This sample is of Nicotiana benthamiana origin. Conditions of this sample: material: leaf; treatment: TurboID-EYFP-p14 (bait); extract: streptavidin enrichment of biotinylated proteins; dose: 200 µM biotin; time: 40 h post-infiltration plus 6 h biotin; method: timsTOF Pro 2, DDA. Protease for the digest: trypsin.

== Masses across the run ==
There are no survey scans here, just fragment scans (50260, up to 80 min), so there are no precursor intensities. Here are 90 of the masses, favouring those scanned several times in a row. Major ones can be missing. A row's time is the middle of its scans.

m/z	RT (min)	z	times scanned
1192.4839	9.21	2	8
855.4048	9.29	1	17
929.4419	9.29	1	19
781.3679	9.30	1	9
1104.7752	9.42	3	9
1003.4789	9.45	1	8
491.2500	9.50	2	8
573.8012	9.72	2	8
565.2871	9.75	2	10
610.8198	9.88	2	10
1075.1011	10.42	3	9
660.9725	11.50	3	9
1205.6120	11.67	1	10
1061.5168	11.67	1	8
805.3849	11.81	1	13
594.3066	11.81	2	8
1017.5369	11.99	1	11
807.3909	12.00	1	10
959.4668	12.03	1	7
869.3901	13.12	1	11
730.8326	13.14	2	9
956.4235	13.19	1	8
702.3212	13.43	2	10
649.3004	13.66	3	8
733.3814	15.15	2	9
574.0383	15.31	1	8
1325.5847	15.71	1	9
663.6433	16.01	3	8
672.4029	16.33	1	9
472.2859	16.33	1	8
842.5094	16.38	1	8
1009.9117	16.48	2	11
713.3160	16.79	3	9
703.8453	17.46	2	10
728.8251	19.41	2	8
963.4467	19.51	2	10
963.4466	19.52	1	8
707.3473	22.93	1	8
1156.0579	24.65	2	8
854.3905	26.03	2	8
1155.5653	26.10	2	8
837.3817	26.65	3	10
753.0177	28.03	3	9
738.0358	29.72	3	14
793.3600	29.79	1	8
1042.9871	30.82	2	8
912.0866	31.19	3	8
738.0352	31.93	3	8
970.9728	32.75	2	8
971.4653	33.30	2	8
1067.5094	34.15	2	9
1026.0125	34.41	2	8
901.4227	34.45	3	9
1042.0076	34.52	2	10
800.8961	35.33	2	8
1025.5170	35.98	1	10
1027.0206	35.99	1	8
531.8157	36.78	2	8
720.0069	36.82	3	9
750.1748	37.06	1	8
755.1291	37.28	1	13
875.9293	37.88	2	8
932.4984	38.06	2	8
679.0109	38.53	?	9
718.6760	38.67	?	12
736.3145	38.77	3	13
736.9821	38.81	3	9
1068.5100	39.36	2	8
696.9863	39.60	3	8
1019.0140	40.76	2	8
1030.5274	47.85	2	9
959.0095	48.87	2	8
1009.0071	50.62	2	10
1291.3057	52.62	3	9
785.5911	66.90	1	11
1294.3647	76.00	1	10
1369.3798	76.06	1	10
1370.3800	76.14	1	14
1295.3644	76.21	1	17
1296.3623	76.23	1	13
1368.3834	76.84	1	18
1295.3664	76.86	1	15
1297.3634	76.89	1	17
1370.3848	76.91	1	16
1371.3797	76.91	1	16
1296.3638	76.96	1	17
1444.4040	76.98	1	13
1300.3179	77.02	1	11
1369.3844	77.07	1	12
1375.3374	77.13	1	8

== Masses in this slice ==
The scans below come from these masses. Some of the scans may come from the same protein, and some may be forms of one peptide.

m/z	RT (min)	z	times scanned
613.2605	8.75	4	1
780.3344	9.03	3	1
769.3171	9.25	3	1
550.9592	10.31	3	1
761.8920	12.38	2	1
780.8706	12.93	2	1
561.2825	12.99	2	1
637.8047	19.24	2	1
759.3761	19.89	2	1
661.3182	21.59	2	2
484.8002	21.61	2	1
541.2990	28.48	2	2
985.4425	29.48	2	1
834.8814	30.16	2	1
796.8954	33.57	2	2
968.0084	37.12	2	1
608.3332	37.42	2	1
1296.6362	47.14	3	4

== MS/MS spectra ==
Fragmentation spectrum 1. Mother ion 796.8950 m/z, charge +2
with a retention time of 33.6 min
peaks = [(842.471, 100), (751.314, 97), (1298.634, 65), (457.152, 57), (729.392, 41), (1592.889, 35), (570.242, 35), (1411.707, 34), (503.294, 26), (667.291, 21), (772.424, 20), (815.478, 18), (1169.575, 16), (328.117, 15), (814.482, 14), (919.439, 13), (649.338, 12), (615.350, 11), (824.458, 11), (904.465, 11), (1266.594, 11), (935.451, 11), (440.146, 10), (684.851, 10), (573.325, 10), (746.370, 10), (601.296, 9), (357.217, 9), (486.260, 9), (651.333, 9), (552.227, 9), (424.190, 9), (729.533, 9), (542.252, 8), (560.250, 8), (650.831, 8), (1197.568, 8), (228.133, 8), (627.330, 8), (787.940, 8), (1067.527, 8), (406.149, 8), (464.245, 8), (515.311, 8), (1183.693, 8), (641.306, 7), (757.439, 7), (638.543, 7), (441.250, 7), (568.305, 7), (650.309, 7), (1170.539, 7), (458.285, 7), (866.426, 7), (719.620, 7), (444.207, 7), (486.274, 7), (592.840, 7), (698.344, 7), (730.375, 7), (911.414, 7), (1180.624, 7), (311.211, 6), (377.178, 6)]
Fragment annotation:
ion	m/z
y6	751.314
b4	503.294
b6 +PE	729.392
b7 +I	842.471
b10 +PDD	1169.575
b11 +E	1298.634
b12 +I	1411.707
b4-17	486.274
b7-18	824.458
b11-17^2+	641.306
a7	814.482
int LN	228.133
int PDDE	457.152
int PDDEI	570.242
int PEIPDD	667.291
Match: KFLNPEIPDDEIY (99%)
Source protein: ATP-dependent Clp protease proteolytic subunit (LOC104244219, A0A1U7Y432, Nicotiana sylvestris)

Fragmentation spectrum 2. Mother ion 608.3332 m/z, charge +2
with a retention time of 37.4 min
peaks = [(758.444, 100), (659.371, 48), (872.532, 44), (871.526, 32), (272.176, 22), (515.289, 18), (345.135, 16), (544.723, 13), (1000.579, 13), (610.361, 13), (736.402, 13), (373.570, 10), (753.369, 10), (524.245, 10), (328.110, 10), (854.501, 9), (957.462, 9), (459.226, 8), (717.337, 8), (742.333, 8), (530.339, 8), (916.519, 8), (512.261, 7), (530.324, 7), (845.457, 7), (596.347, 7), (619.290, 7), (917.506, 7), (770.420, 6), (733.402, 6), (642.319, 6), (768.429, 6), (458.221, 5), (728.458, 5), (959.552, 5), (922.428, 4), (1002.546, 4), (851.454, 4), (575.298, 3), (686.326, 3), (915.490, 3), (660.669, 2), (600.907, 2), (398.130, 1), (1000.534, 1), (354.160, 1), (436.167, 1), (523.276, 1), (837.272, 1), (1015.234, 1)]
Fragment annotation:
ion	m/z
y4	530.324
y5 +E	659.371
y6 +V	758.444
y7 +I	871.526
y8 +E	1000.579
b3 +TNE	345.135
b4 +I	458.221
b6 +VE	686.326
y7-17	854.501
b3-17	328.110
Match: TNEIVEELLR (99%)
Source protein: a variant or close relative of Plectin (LOC104213304, A0A1U7VGV1, Nicotiana sylvestris)

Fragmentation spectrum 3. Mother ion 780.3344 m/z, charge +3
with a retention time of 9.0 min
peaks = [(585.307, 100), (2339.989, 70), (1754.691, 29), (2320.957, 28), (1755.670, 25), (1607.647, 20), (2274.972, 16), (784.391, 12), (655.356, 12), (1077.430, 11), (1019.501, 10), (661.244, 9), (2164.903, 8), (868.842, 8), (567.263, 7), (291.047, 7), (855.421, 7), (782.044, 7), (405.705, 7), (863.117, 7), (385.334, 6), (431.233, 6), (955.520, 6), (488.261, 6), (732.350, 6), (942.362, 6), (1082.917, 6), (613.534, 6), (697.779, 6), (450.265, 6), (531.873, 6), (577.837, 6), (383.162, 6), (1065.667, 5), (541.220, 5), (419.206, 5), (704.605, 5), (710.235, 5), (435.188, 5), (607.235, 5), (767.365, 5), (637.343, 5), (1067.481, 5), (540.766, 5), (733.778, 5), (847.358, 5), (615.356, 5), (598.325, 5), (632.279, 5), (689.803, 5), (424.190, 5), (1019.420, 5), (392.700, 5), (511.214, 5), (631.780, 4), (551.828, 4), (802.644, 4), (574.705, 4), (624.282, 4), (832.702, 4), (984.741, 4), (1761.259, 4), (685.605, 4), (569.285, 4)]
Fragment annotation:
ion	m/z
y4	431.233
y5 +G	488.261
y6 +P	585.307
y7 +M[+15.9949]	732.350
y8 +D	847.358
y8^2+	424.190
y10 +DD	1077.430
y12^2+ +DE	661.244
y17^2+	942.362
b6	655.356
b7 +E	784.391
b7^2+	392.700
b8 +A	855.421
b10^2+ +YD	567.263
b11^2+ +E	631.780
b14 +DDD	1607.647
b15 +M[+15.9949]	1754.691
b20	2164.903
y13-18^2+	733.778
b6-18	637.343
b7-17	767.365
b8-18^2+	419.206
b15-18^2+	868.842
b11^2+ iso1	632.279
Match: KQQAAQEAYDEDDDM[+15.9949]PGGAQR (99%)
Source protein: a variant or close relative of MIP1.1a (MIP1, U5HUF9, Nicotiana benthamiana)

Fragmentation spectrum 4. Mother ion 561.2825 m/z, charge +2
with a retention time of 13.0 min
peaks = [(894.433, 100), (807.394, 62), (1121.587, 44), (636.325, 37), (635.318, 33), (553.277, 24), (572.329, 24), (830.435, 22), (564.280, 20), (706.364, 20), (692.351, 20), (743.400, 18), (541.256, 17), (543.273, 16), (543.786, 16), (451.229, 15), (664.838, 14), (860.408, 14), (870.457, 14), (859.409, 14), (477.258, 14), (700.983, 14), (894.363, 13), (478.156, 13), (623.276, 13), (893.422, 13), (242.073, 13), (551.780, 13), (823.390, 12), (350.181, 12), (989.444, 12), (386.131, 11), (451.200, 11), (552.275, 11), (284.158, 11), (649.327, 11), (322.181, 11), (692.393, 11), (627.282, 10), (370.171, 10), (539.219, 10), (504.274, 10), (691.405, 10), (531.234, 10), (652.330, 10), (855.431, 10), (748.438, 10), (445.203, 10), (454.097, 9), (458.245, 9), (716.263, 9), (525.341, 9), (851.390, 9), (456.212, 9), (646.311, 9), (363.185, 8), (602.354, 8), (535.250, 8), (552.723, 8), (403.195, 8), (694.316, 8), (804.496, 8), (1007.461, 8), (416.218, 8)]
Fragment annotation:
ion	m/z
y3 +M[+15.9949]ER	451.200
y4 +I	564.280
y5 +A	635.318
y6 +A	706.364
y7 +T	807.394
y8 +S	894.433
b4	416.218
y7-64	743.400
y8-64	830.435
b6-17	541.256
p-18^2+	552.275
Match: NLSTAAIM[+15.9949]ER (99%)
Source protein: Protein pleiotropic regulatory locus 1-like (LOC104215047, A0A1U7V9P7, Nicotiana sylvestris)

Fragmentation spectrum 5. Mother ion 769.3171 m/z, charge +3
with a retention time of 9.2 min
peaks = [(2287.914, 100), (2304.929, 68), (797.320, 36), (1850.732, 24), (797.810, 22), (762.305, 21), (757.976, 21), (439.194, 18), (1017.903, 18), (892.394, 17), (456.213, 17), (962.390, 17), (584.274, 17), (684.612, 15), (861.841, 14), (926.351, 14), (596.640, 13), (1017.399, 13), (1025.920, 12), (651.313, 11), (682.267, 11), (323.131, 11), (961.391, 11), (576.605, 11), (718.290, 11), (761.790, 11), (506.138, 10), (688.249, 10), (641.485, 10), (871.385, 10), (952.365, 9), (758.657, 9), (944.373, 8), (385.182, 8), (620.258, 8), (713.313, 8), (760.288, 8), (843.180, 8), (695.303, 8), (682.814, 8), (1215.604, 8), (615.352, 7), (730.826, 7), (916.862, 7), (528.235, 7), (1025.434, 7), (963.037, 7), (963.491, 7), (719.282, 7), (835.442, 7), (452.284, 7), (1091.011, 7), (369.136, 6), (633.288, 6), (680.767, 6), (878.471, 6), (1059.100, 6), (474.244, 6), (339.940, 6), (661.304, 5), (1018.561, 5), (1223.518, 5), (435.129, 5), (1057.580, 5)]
Fragment annotation:
ion	m/z
y8	871.385
y13^2+	761.790
y14^2+ +A	797.320
y15^2+ +E	861.841
y16 +Q	1850.732
y17^2+ +A	961.391
y18^2+ +Q	1025.434
b3 +QQQ	385.182
b4 +A	456.213
b5 +Q	584.274
b6 +E	713.313
y16-18^2+	916.862
y17-18^2+	952.365
b4-17	439.194
b6-18	695.303
Match: QQQAQEAYDEDEDMHGGAQR (90%)
Source protein: MIP1.1a (MIP1, U5HUF9, Nicotiana benthamiana)

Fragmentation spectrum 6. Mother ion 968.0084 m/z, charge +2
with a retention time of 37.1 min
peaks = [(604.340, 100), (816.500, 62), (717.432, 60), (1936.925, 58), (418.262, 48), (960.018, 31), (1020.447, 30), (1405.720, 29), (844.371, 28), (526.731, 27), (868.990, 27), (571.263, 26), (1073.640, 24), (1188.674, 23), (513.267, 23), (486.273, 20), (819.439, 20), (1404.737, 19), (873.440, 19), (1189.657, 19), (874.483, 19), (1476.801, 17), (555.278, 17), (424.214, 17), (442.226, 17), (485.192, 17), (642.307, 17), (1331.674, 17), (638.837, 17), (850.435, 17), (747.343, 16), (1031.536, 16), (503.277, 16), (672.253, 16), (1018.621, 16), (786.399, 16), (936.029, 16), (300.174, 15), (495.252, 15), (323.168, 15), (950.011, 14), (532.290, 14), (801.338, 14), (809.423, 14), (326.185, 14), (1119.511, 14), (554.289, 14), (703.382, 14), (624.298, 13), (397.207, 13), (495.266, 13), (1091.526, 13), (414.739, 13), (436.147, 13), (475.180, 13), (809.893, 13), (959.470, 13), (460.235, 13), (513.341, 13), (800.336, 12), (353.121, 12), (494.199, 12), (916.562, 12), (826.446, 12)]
Fragment annotation:
ion	m/z
y4	418.262
y5 +W	604.340
y6 +I	717.432
y7 +V	816.500
y10 +GTV	1073.640
y11 +D	1188.674
y13 +SE	1404.737
b5	460.235
b8 +ASE	747.343
b11 +DGT	1020.447
b12 +V	1119.511
b14 +VI	1331.674
b5-18	442.226
b6-18	513.267
b9-18	844.371
a12	1091.526
Match: STIASASEDGTVVIWTVAK (99%)
Source protein: Nuclear pore complex protein Sec13a (NbSec13a, W6JLF1, Nicotiana benthamiana)

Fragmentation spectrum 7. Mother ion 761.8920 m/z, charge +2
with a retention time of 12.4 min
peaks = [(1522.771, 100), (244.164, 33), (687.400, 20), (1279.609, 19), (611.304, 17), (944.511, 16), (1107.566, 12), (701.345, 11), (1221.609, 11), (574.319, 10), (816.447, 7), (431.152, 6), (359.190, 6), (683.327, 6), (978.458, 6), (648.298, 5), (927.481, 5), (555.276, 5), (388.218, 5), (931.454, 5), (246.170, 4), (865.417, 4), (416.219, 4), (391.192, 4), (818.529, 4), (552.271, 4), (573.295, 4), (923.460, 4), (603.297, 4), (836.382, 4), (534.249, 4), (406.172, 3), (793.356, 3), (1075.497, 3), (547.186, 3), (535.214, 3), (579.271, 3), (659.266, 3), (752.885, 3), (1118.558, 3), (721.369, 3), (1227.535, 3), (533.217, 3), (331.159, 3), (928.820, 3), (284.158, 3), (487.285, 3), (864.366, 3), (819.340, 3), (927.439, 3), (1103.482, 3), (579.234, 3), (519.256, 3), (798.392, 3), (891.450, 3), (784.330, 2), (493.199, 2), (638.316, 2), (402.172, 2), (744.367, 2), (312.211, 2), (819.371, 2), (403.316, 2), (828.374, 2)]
Fragment annotation:
ion	m/z
y2 +PK	244.164
y3 +D	359.190
y4 +K	487.285
y5 +S	574.319
y6 +I	687.400
y7 +E	816.447
y8 +Q	944.511
y9 +Y	1107.566
y10 +N	1221.609
y10^2+	611.304
b4	416.219
b5 +Y	579.271
b7 +QE	836.382
b11	1279.609
y8-17	927.481
b3-18	284.158
b7-17	819.340
b8-18	931.454
a4	388.218
p-18^2+	752.885
p	1522.771
int SKD	331.159
int NYQ	406.172
int LNYQ	519.256
int NYQE	535.214
Match: STLNYQEISKDPK (99%)
Source protein: ATP-dependent Clp protease proteolytic subunit (LOC104244219, A0A1U7Y432, Nicotiana sylvestris)

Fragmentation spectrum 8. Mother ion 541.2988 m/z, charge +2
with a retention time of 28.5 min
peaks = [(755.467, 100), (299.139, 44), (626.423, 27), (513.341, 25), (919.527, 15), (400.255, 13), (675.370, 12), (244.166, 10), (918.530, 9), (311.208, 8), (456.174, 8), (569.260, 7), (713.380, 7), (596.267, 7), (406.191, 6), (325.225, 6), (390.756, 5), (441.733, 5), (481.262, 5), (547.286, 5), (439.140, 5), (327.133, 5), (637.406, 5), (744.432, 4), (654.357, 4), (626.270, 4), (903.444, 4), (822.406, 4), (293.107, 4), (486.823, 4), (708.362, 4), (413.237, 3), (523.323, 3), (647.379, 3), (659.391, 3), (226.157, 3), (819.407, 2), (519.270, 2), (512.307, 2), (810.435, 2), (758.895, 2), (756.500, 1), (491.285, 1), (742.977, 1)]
Fragment annotation:
ion	m/z
y2 +PK	244.166
y4 +GV	400.255
y5 +L	513.341
y6 +I	626.423
y7 +E	755.467
y8 +Y	918.530
b2 +YY	327.133
b3 +E	456.174
b4 +I	569.260
y2-18	226.157
y3-18	325.225
a2	299.139
int EILG	413.237
Match: YYEILGVPK (99%)
Source protein: MIP1.1a (MIP1, U5HUF9, Nicotiana benthamiana)

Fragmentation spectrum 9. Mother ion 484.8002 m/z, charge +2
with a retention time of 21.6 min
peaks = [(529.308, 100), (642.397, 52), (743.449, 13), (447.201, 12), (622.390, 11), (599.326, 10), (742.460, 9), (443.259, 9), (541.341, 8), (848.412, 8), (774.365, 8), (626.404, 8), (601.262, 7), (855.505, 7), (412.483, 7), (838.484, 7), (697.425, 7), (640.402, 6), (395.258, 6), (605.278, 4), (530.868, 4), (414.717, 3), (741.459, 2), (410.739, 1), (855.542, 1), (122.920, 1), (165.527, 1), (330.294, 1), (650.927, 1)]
Fragment annotation:
ion	m/z
y4	529.308
y5 +L	642.397
y6 +V	741.459
y7 +N	855.505
y7-17	838.484
Match: LNVLERPK (60%); else anything else (40%)
Source protein: Uncharacterized protein LOC107801135 isoform X1 (LOC107801135, A0A1S4AT37, Nicotiana tabacum), if the peptide is right

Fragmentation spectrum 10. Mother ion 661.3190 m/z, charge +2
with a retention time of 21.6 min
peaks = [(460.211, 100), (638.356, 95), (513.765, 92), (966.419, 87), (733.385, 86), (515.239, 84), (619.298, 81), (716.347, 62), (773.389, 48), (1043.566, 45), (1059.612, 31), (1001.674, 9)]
Fragment annotation:
ion	m/z
y7	733.385
b7	773.389
y4-18	460.211
y7-17	716.347
Match: MELSQALASDEK (30%); else anything else (70%)
Source protein: 1-acylglycerol-3-phosphate O-acyltransferase (LOC107768249, A0A1S3XSC5, Nicotiana tabacum), if the peptide is right

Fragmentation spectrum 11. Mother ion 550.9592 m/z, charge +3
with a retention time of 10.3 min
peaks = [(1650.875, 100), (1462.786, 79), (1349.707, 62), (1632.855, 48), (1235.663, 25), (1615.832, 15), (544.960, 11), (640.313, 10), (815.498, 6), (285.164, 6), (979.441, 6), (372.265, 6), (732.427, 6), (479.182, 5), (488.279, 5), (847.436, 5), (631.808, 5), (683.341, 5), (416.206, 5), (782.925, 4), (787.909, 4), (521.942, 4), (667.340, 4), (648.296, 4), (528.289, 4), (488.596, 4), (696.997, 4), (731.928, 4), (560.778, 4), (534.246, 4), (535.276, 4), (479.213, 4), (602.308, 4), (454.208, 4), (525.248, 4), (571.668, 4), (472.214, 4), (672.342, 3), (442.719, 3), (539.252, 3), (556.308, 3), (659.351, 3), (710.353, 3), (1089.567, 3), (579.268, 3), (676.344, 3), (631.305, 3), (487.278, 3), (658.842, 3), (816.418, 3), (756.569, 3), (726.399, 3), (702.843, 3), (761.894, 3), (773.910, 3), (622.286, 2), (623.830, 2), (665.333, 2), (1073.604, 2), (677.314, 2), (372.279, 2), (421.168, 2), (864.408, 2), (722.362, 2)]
Relative to scan 7, the neutral mass is about 128.09 Da heavier. The peaks in common include that scan's b5. Moved by the same mass: that scan's y6 to 815.498 (y7 here), y9 to 1235.663 (y10 here), y10 to 1349.707 (y11 here).
Fragment annotation:
ion	m/z
y3 +PKK	372.265
y7	815.498
y10 +YQE	1235.663
y11 +N	1349.707
y12 +L	1462.786
b5	579.268
b11^2+	640.313
y9-17^2+	528.289
y13-17^2+	773.910
b11-18^2+	631.305
b11-17^2+	631.808
p-18^3+	544.960
p	1650.875
int YQE	421.168
Match: STLNYQEISKDPKK (95%)
Source protein: ATP-dependent Clp protease proteolytic subunit (LOC104244219, A0A1U7Y432, Nicotiana sylvestris)

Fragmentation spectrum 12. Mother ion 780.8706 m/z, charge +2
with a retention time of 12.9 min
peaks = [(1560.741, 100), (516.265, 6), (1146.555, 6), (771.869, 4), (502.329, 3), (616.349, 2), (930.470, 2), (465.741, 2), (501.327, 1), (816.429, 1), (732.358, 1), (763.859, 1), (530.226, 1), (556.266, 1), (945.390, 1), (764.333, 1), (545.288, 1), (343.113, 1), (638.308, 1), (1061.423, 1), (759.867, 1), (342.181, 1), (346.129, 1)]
Fragment annotation:
ion	m/z
y4	501.327
y5 +D	616.349
y7 +AE	816.429
y9 +GG	930.470
y9^2+	465.741
y10^2+ +T	516.265
y11 +D	1146.555
y12^2+ +E	638.308
b4	530.226
b9	945.390
p-18^2+	771.869
p	1560.741
Match: WVEDTGGAEDIGRR (99%)
Source protein: Ribulose bisphosphate carboxylase/oxygenase activase, chloroplastic (LOC104221123, A0A1U7VR86, Nicotiana sylvestris)

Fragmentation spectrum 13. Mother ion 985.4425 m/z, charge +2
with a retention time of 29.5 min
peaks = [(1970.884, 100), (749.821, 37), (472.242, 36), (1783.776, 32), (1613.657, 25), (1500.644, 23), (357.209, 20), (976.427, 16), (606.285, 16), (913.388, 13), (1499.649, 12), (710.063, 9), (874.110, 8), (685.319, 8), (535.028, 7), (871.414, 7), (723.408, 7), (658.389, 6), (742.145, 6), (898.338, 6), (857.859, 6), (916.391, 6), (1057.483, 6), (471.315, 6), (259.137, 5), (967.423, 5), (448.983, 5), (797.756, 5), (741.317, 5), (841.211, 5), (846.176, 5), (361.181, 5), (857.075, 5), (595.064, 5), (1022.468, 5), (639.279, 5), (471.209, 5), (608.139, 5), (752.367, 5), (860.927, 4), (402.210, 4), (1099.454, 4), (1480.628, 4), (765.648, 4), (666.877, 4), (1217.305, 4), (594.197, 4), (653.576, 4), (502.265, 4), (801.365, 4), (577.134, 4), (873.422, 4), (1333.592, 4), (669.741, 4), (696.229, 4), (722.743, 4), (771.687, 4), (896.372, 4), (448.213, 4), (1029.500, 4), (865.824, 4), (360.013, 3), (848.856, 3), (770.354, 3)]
Fragment annotation:
ion	m/z
y3 +ADR	361.181
y4 +S	448.213
y6 +TG	606.285
y8 +FC[+57.0215]	913.388
y9 +W	1099.454
y13^2+	749.821
y14 +D	1613.657
y16 +AV	1783.776
b4	357.209
b5 +D	472.242
b8 +PSN	770.354
b9 +T	871.414
b10 +W	1057.483
y8-17	896.372
y13-18	1480.628
y13-17^2+	741.317
b8-18	752.367
a10	1029.500
p-18^2+	976.427
Match: SVAVDPSNTWFC[+57.0215]TGSADR (99%)
Source protein: Protein pleiotropic regulatory locus 1-like (LOC104215047, A0A1U7V9P7, Nicotiana sylvestris)

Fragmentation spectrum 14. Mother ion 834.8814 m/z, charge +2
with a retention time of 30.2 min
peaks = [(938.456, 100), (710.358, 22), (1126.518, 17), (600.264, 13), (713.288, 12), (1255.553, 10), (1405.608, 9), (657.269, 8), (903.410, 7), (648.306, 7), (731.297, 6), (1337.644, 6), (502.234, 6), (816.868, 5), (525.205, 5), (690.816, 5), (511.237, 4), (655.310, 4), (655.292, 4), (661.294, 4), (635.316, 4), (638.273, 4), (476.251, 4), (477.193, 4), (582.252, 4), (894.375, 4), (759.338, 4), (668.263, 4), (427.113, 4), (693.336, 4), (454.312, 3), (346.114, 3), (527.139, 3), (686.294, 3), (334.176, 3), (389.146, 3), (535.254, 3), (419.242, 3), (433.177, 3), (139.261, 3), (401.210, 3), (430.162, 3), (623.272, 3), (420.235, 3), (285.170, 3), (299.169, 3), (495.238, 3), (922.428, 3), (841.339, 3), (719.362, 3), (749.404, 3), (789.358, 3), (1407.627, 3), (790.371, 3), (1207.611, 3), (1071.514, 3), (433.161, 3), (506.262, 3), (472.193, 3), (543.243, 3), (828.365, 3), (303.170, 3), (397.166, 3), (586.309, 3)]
Fragment annotation:
ion	m/z
y3 +RPF	419.242
y5 +YQ	710.358
y7 +PM	938.456
y8^2+ +M	535.254
y9 +G	1126.518
y10 +E	1255.553
b3 +AIN	299.169
b5 +DE	543.243
b6 +G	600.264
b7 +M	731.297
b8 +P	828.365
y5-17	693.336
y13-18^2+	790.371
b4-17	397.166
b6-18	582.252
b7-18	713.288
Match: AINDEGMPMYQRPF (99%)
Source protein: MIP1.1a (MIP1, U5HUF9, Nicotiana benthamiana)

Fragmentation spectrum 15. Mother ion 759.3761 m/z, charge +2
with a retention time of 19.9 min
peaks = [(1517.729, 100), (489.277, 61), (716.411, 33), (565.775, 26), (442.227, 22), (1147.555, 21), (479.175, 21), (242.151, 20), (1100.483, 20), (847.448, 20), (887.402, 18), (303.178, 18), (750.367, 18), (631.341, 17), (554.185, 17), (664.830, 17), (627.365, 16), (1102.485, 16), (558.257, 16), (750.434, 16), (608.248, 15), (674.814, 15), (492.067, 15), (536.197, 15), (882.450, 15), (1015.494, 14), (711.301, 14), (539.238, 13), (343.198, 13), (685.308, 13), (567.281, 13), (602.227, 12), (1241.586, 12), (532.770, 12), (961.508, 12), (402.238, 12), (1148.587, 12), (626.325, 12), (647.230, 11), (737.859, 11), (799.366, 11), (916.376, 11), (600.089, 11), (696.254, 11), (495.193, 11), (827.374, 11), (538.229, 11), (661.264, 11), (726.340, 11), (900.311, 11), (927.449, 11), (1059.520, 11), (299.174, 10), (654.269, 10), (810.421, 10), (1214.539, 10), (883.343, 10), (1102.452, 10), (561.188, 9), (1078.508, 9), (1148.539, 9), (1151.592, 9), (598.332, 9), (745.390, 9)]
Fragment annotation:
ion	m/z
y3 +GAR	303.178
y8	847.448
y11 +ADN	1147.555
b3 +LGA	242.151
b5 +EA	442.227
y11-17^2+	565.775
b7-17	654.269
p-18^2+	750.367
Match: LGAEADNM[+15.9949]NIAVGAR (90%)
Source protein: Ribulose bisphosphate carboxylase/oxygenase activase, chloroplastic (LOC104221123, A0A1U7VR86, Nicotiana sylvestris)

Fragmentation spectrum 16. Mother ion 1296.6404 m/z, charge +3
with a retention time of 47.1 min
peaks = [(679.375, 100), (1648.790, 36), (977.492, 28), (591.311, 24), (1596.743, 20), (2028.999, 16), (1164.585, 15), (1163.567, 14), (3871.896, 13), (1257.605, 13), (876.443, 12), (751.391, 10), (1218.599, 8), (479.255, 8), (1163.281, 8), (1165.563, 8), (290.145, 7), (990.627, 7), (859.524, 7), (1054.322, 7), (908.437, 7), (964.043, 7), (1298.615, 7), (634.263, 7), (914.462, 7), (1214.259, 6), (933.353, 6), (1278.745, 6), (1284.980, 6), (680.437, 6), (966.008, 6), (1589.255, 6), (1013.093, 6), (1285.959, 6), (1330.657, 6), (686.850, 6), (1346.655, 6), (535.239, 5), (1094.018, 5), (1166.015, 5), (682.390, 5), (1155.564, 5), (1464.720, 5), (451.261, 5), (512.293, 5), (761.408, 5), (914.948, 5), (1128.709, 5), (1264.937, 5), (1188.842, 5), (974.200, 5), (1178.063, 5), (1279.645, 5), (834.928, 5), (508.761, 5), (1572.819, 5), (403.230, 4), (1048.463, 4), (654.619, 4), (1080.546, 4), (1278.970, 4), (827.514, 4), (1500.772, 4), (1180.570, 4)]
Fragment annotation: nothing assigned
Match: no peptide assigned

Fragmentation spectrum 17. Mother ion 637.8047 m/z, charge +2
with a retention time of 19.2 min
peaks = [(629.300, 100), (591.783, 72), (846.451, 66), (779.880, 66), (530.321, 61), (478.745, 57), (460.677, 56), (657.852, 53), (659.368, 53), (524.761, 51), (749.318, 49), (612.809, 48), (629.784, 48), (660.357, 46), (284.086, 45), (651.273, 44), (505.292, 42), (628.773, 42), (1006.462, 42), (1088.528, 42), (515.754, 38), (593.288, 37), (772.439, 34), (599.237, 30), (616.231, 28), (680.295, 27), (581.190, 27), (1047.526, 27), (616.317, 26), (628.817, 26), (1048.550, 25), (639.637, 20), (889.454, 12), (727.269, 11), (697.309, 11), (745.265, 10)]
Fragment annotation:
ion	m/z
y5	530.321
y6 +E	659.368
y9 +DQW	1088.528
b5	616.231
b6 +E	745.265
y8-17^2+	478.745
b3-18	284.086
b6-18	727.269
Match: EGDQWEGNVLK (90%)
Source protein: Nuclear pore complex protein Sec13a (NbSec13a, W6JLF1, Nicotiana benthamiana)

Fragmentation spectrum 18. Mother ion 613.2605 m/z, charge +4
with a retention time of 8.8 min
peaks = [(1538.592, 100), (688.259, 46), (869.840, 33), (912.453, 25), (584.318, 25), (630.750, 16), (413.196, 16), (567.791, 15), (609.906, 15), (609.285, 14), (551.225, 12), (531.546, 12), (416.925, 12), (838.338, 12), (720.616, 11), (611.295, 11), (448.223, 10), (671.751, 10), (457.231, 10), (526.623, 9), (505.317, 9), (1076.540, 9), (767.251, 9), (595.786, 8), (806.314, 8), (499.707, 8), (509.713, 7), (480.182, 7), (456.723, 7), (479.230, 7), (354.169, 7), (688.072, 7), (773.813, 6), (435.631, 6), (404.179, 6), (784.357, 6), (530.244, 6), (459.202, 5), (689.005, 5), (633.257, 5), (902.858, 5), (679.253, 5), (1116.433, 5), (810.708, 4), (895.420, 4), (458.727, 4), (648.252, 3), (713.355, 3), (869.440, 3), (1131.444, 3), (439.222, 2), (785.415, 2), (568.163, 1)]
Fragment annotation:
ion	m/z
y10	1131.444
y11^2+ +E	630.750
y12^2+ +D	688.259
y13 +Y	1538.592
y15^2+ +EA	869.840
b5	584.318
b8 +QEA	912.453
b8^2+	456.723
b10^2+ +YD	595.786
y9-18^2+	499.707
y12-18^2+	679.253
b8-17	895.420
b8-17^2+	448.223
b13-17^2+	773.813
Match: KQQQAQEAYDEDEDM[+15.9949]HGGAQR (90%)
Source protein: MIP1.1a (MIP1, U5HUF9, Nicotiana benthamiana)

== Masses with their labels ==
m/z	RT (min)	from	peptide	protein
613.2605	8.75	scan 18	KQQQAQEAYDEDEDM[+15.9949]HGGAQR	MIP1
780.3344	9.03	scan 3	KQQAAQEAYDEDDDM[+15.9949]PGGAQR	a variant or close relative of MIP1
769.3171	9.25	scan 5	QQQAQEAYDEDEDMHGGAQR	MIP1
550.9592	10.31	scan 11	STLNYQEISKDPKK	ATP-dependent Clp protease proteolytic subunit (A0A1U7Y432)
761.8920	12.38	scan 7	STLNYQEISKDPK	ATP-dependent Clp protease proteolytic subunit (A0A1U7Y432)
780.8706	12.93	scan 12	WVEDTGGAEDIGRR	Ribulose bisphosphate carboxylase/oxygenase activase, chloroplastic (A0A1U7VR86)
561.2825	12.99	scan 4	NLSTAAIM[+15.9949]ER	Protein pleiotropic regulatory locus 1-like (A0A1U7V9P7)
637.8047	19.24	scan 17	EGDQWEGNVLK	NbSec13a
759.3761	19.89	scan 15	LGAEADNM[+15.9949]NIAVGAR	Ribulose bisphosphate carboxylase/oxygenase activase, chloroplastic (A0A1U7VR86)
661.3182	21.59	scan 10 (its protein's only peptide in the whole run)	MELSQALASDEK (only a guess)	1-acylglycerol-3-phosphate O-acyltransferase (A0A1S3XSC5), if the peptide is right (rests on one peptide)
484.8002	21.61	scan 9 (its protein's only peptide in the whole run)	LNVLERPK (uncertain)	Uncharacterized protein LOC107801135 isoform X1 (A0A1S4AT37), if the peptide is right (rests on one peptide)
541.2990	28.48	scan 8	YYEILGVPK	MIP1
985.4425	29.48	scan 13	SVAVDPSNTWFC[+57.0215]TGSADR	Protein pleiotropic regulatory locus 1-like (A0A1U7V9P7)
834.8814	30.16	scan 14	AINDEGMPMYQRPF	MIP1
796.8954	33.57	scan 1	KFLNPEIPDDEIY	ATP-dependent Clp protease proteolytic subunit (A0A1U7Y432)
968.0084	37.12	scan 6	STIASASEDGTVVIWTVAK	NbSec13a
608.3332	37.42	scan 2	TNEIVEELLR	a variant or close relative of Plectin (A0A1U7VGV1)
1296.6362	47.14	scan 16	unknown	-

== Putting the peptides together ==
- Scans 1, 7 and 11: 3 peptides of ATP-dependent Clp protease proteolytic subunit (LOC104244219, A0A1U7Y432, Nicotiana sylvestris). These scans cover residues 289-314 of its 314 residues.
- Scans 3, 5, 8, 14 and 18: 5 peptides of MIP1.1a (MIP1, U5HUF9, Nicotiana benthamiana) or of its close relatives.
- Scans 4 and 13: 2 peptides of Protein pleiotropic regulatory locus 1-like (LOC104215047, A0A1U7V9P7, Nicotiana sylvestris). These scans cover residues 140-149 and 178-195 of its 483 residues.
- Scans 6 and 17: 2 peptides of Nuclear pore complex protein Sec13a (NbSec13a, W6JLF1, Nicotiana benthamiana). These scans cover residues 227-256 of its 302 residues.
- Scans 12 and 15: 2 peptides of Ribulose bisphosphate carboxylase/oxygenase activase, chloroplastic (LOC104221123, A0A1U7VR86, Nicotiana sylvestris). These scans cover residues 81-95 and 364-377 of its 429 residues.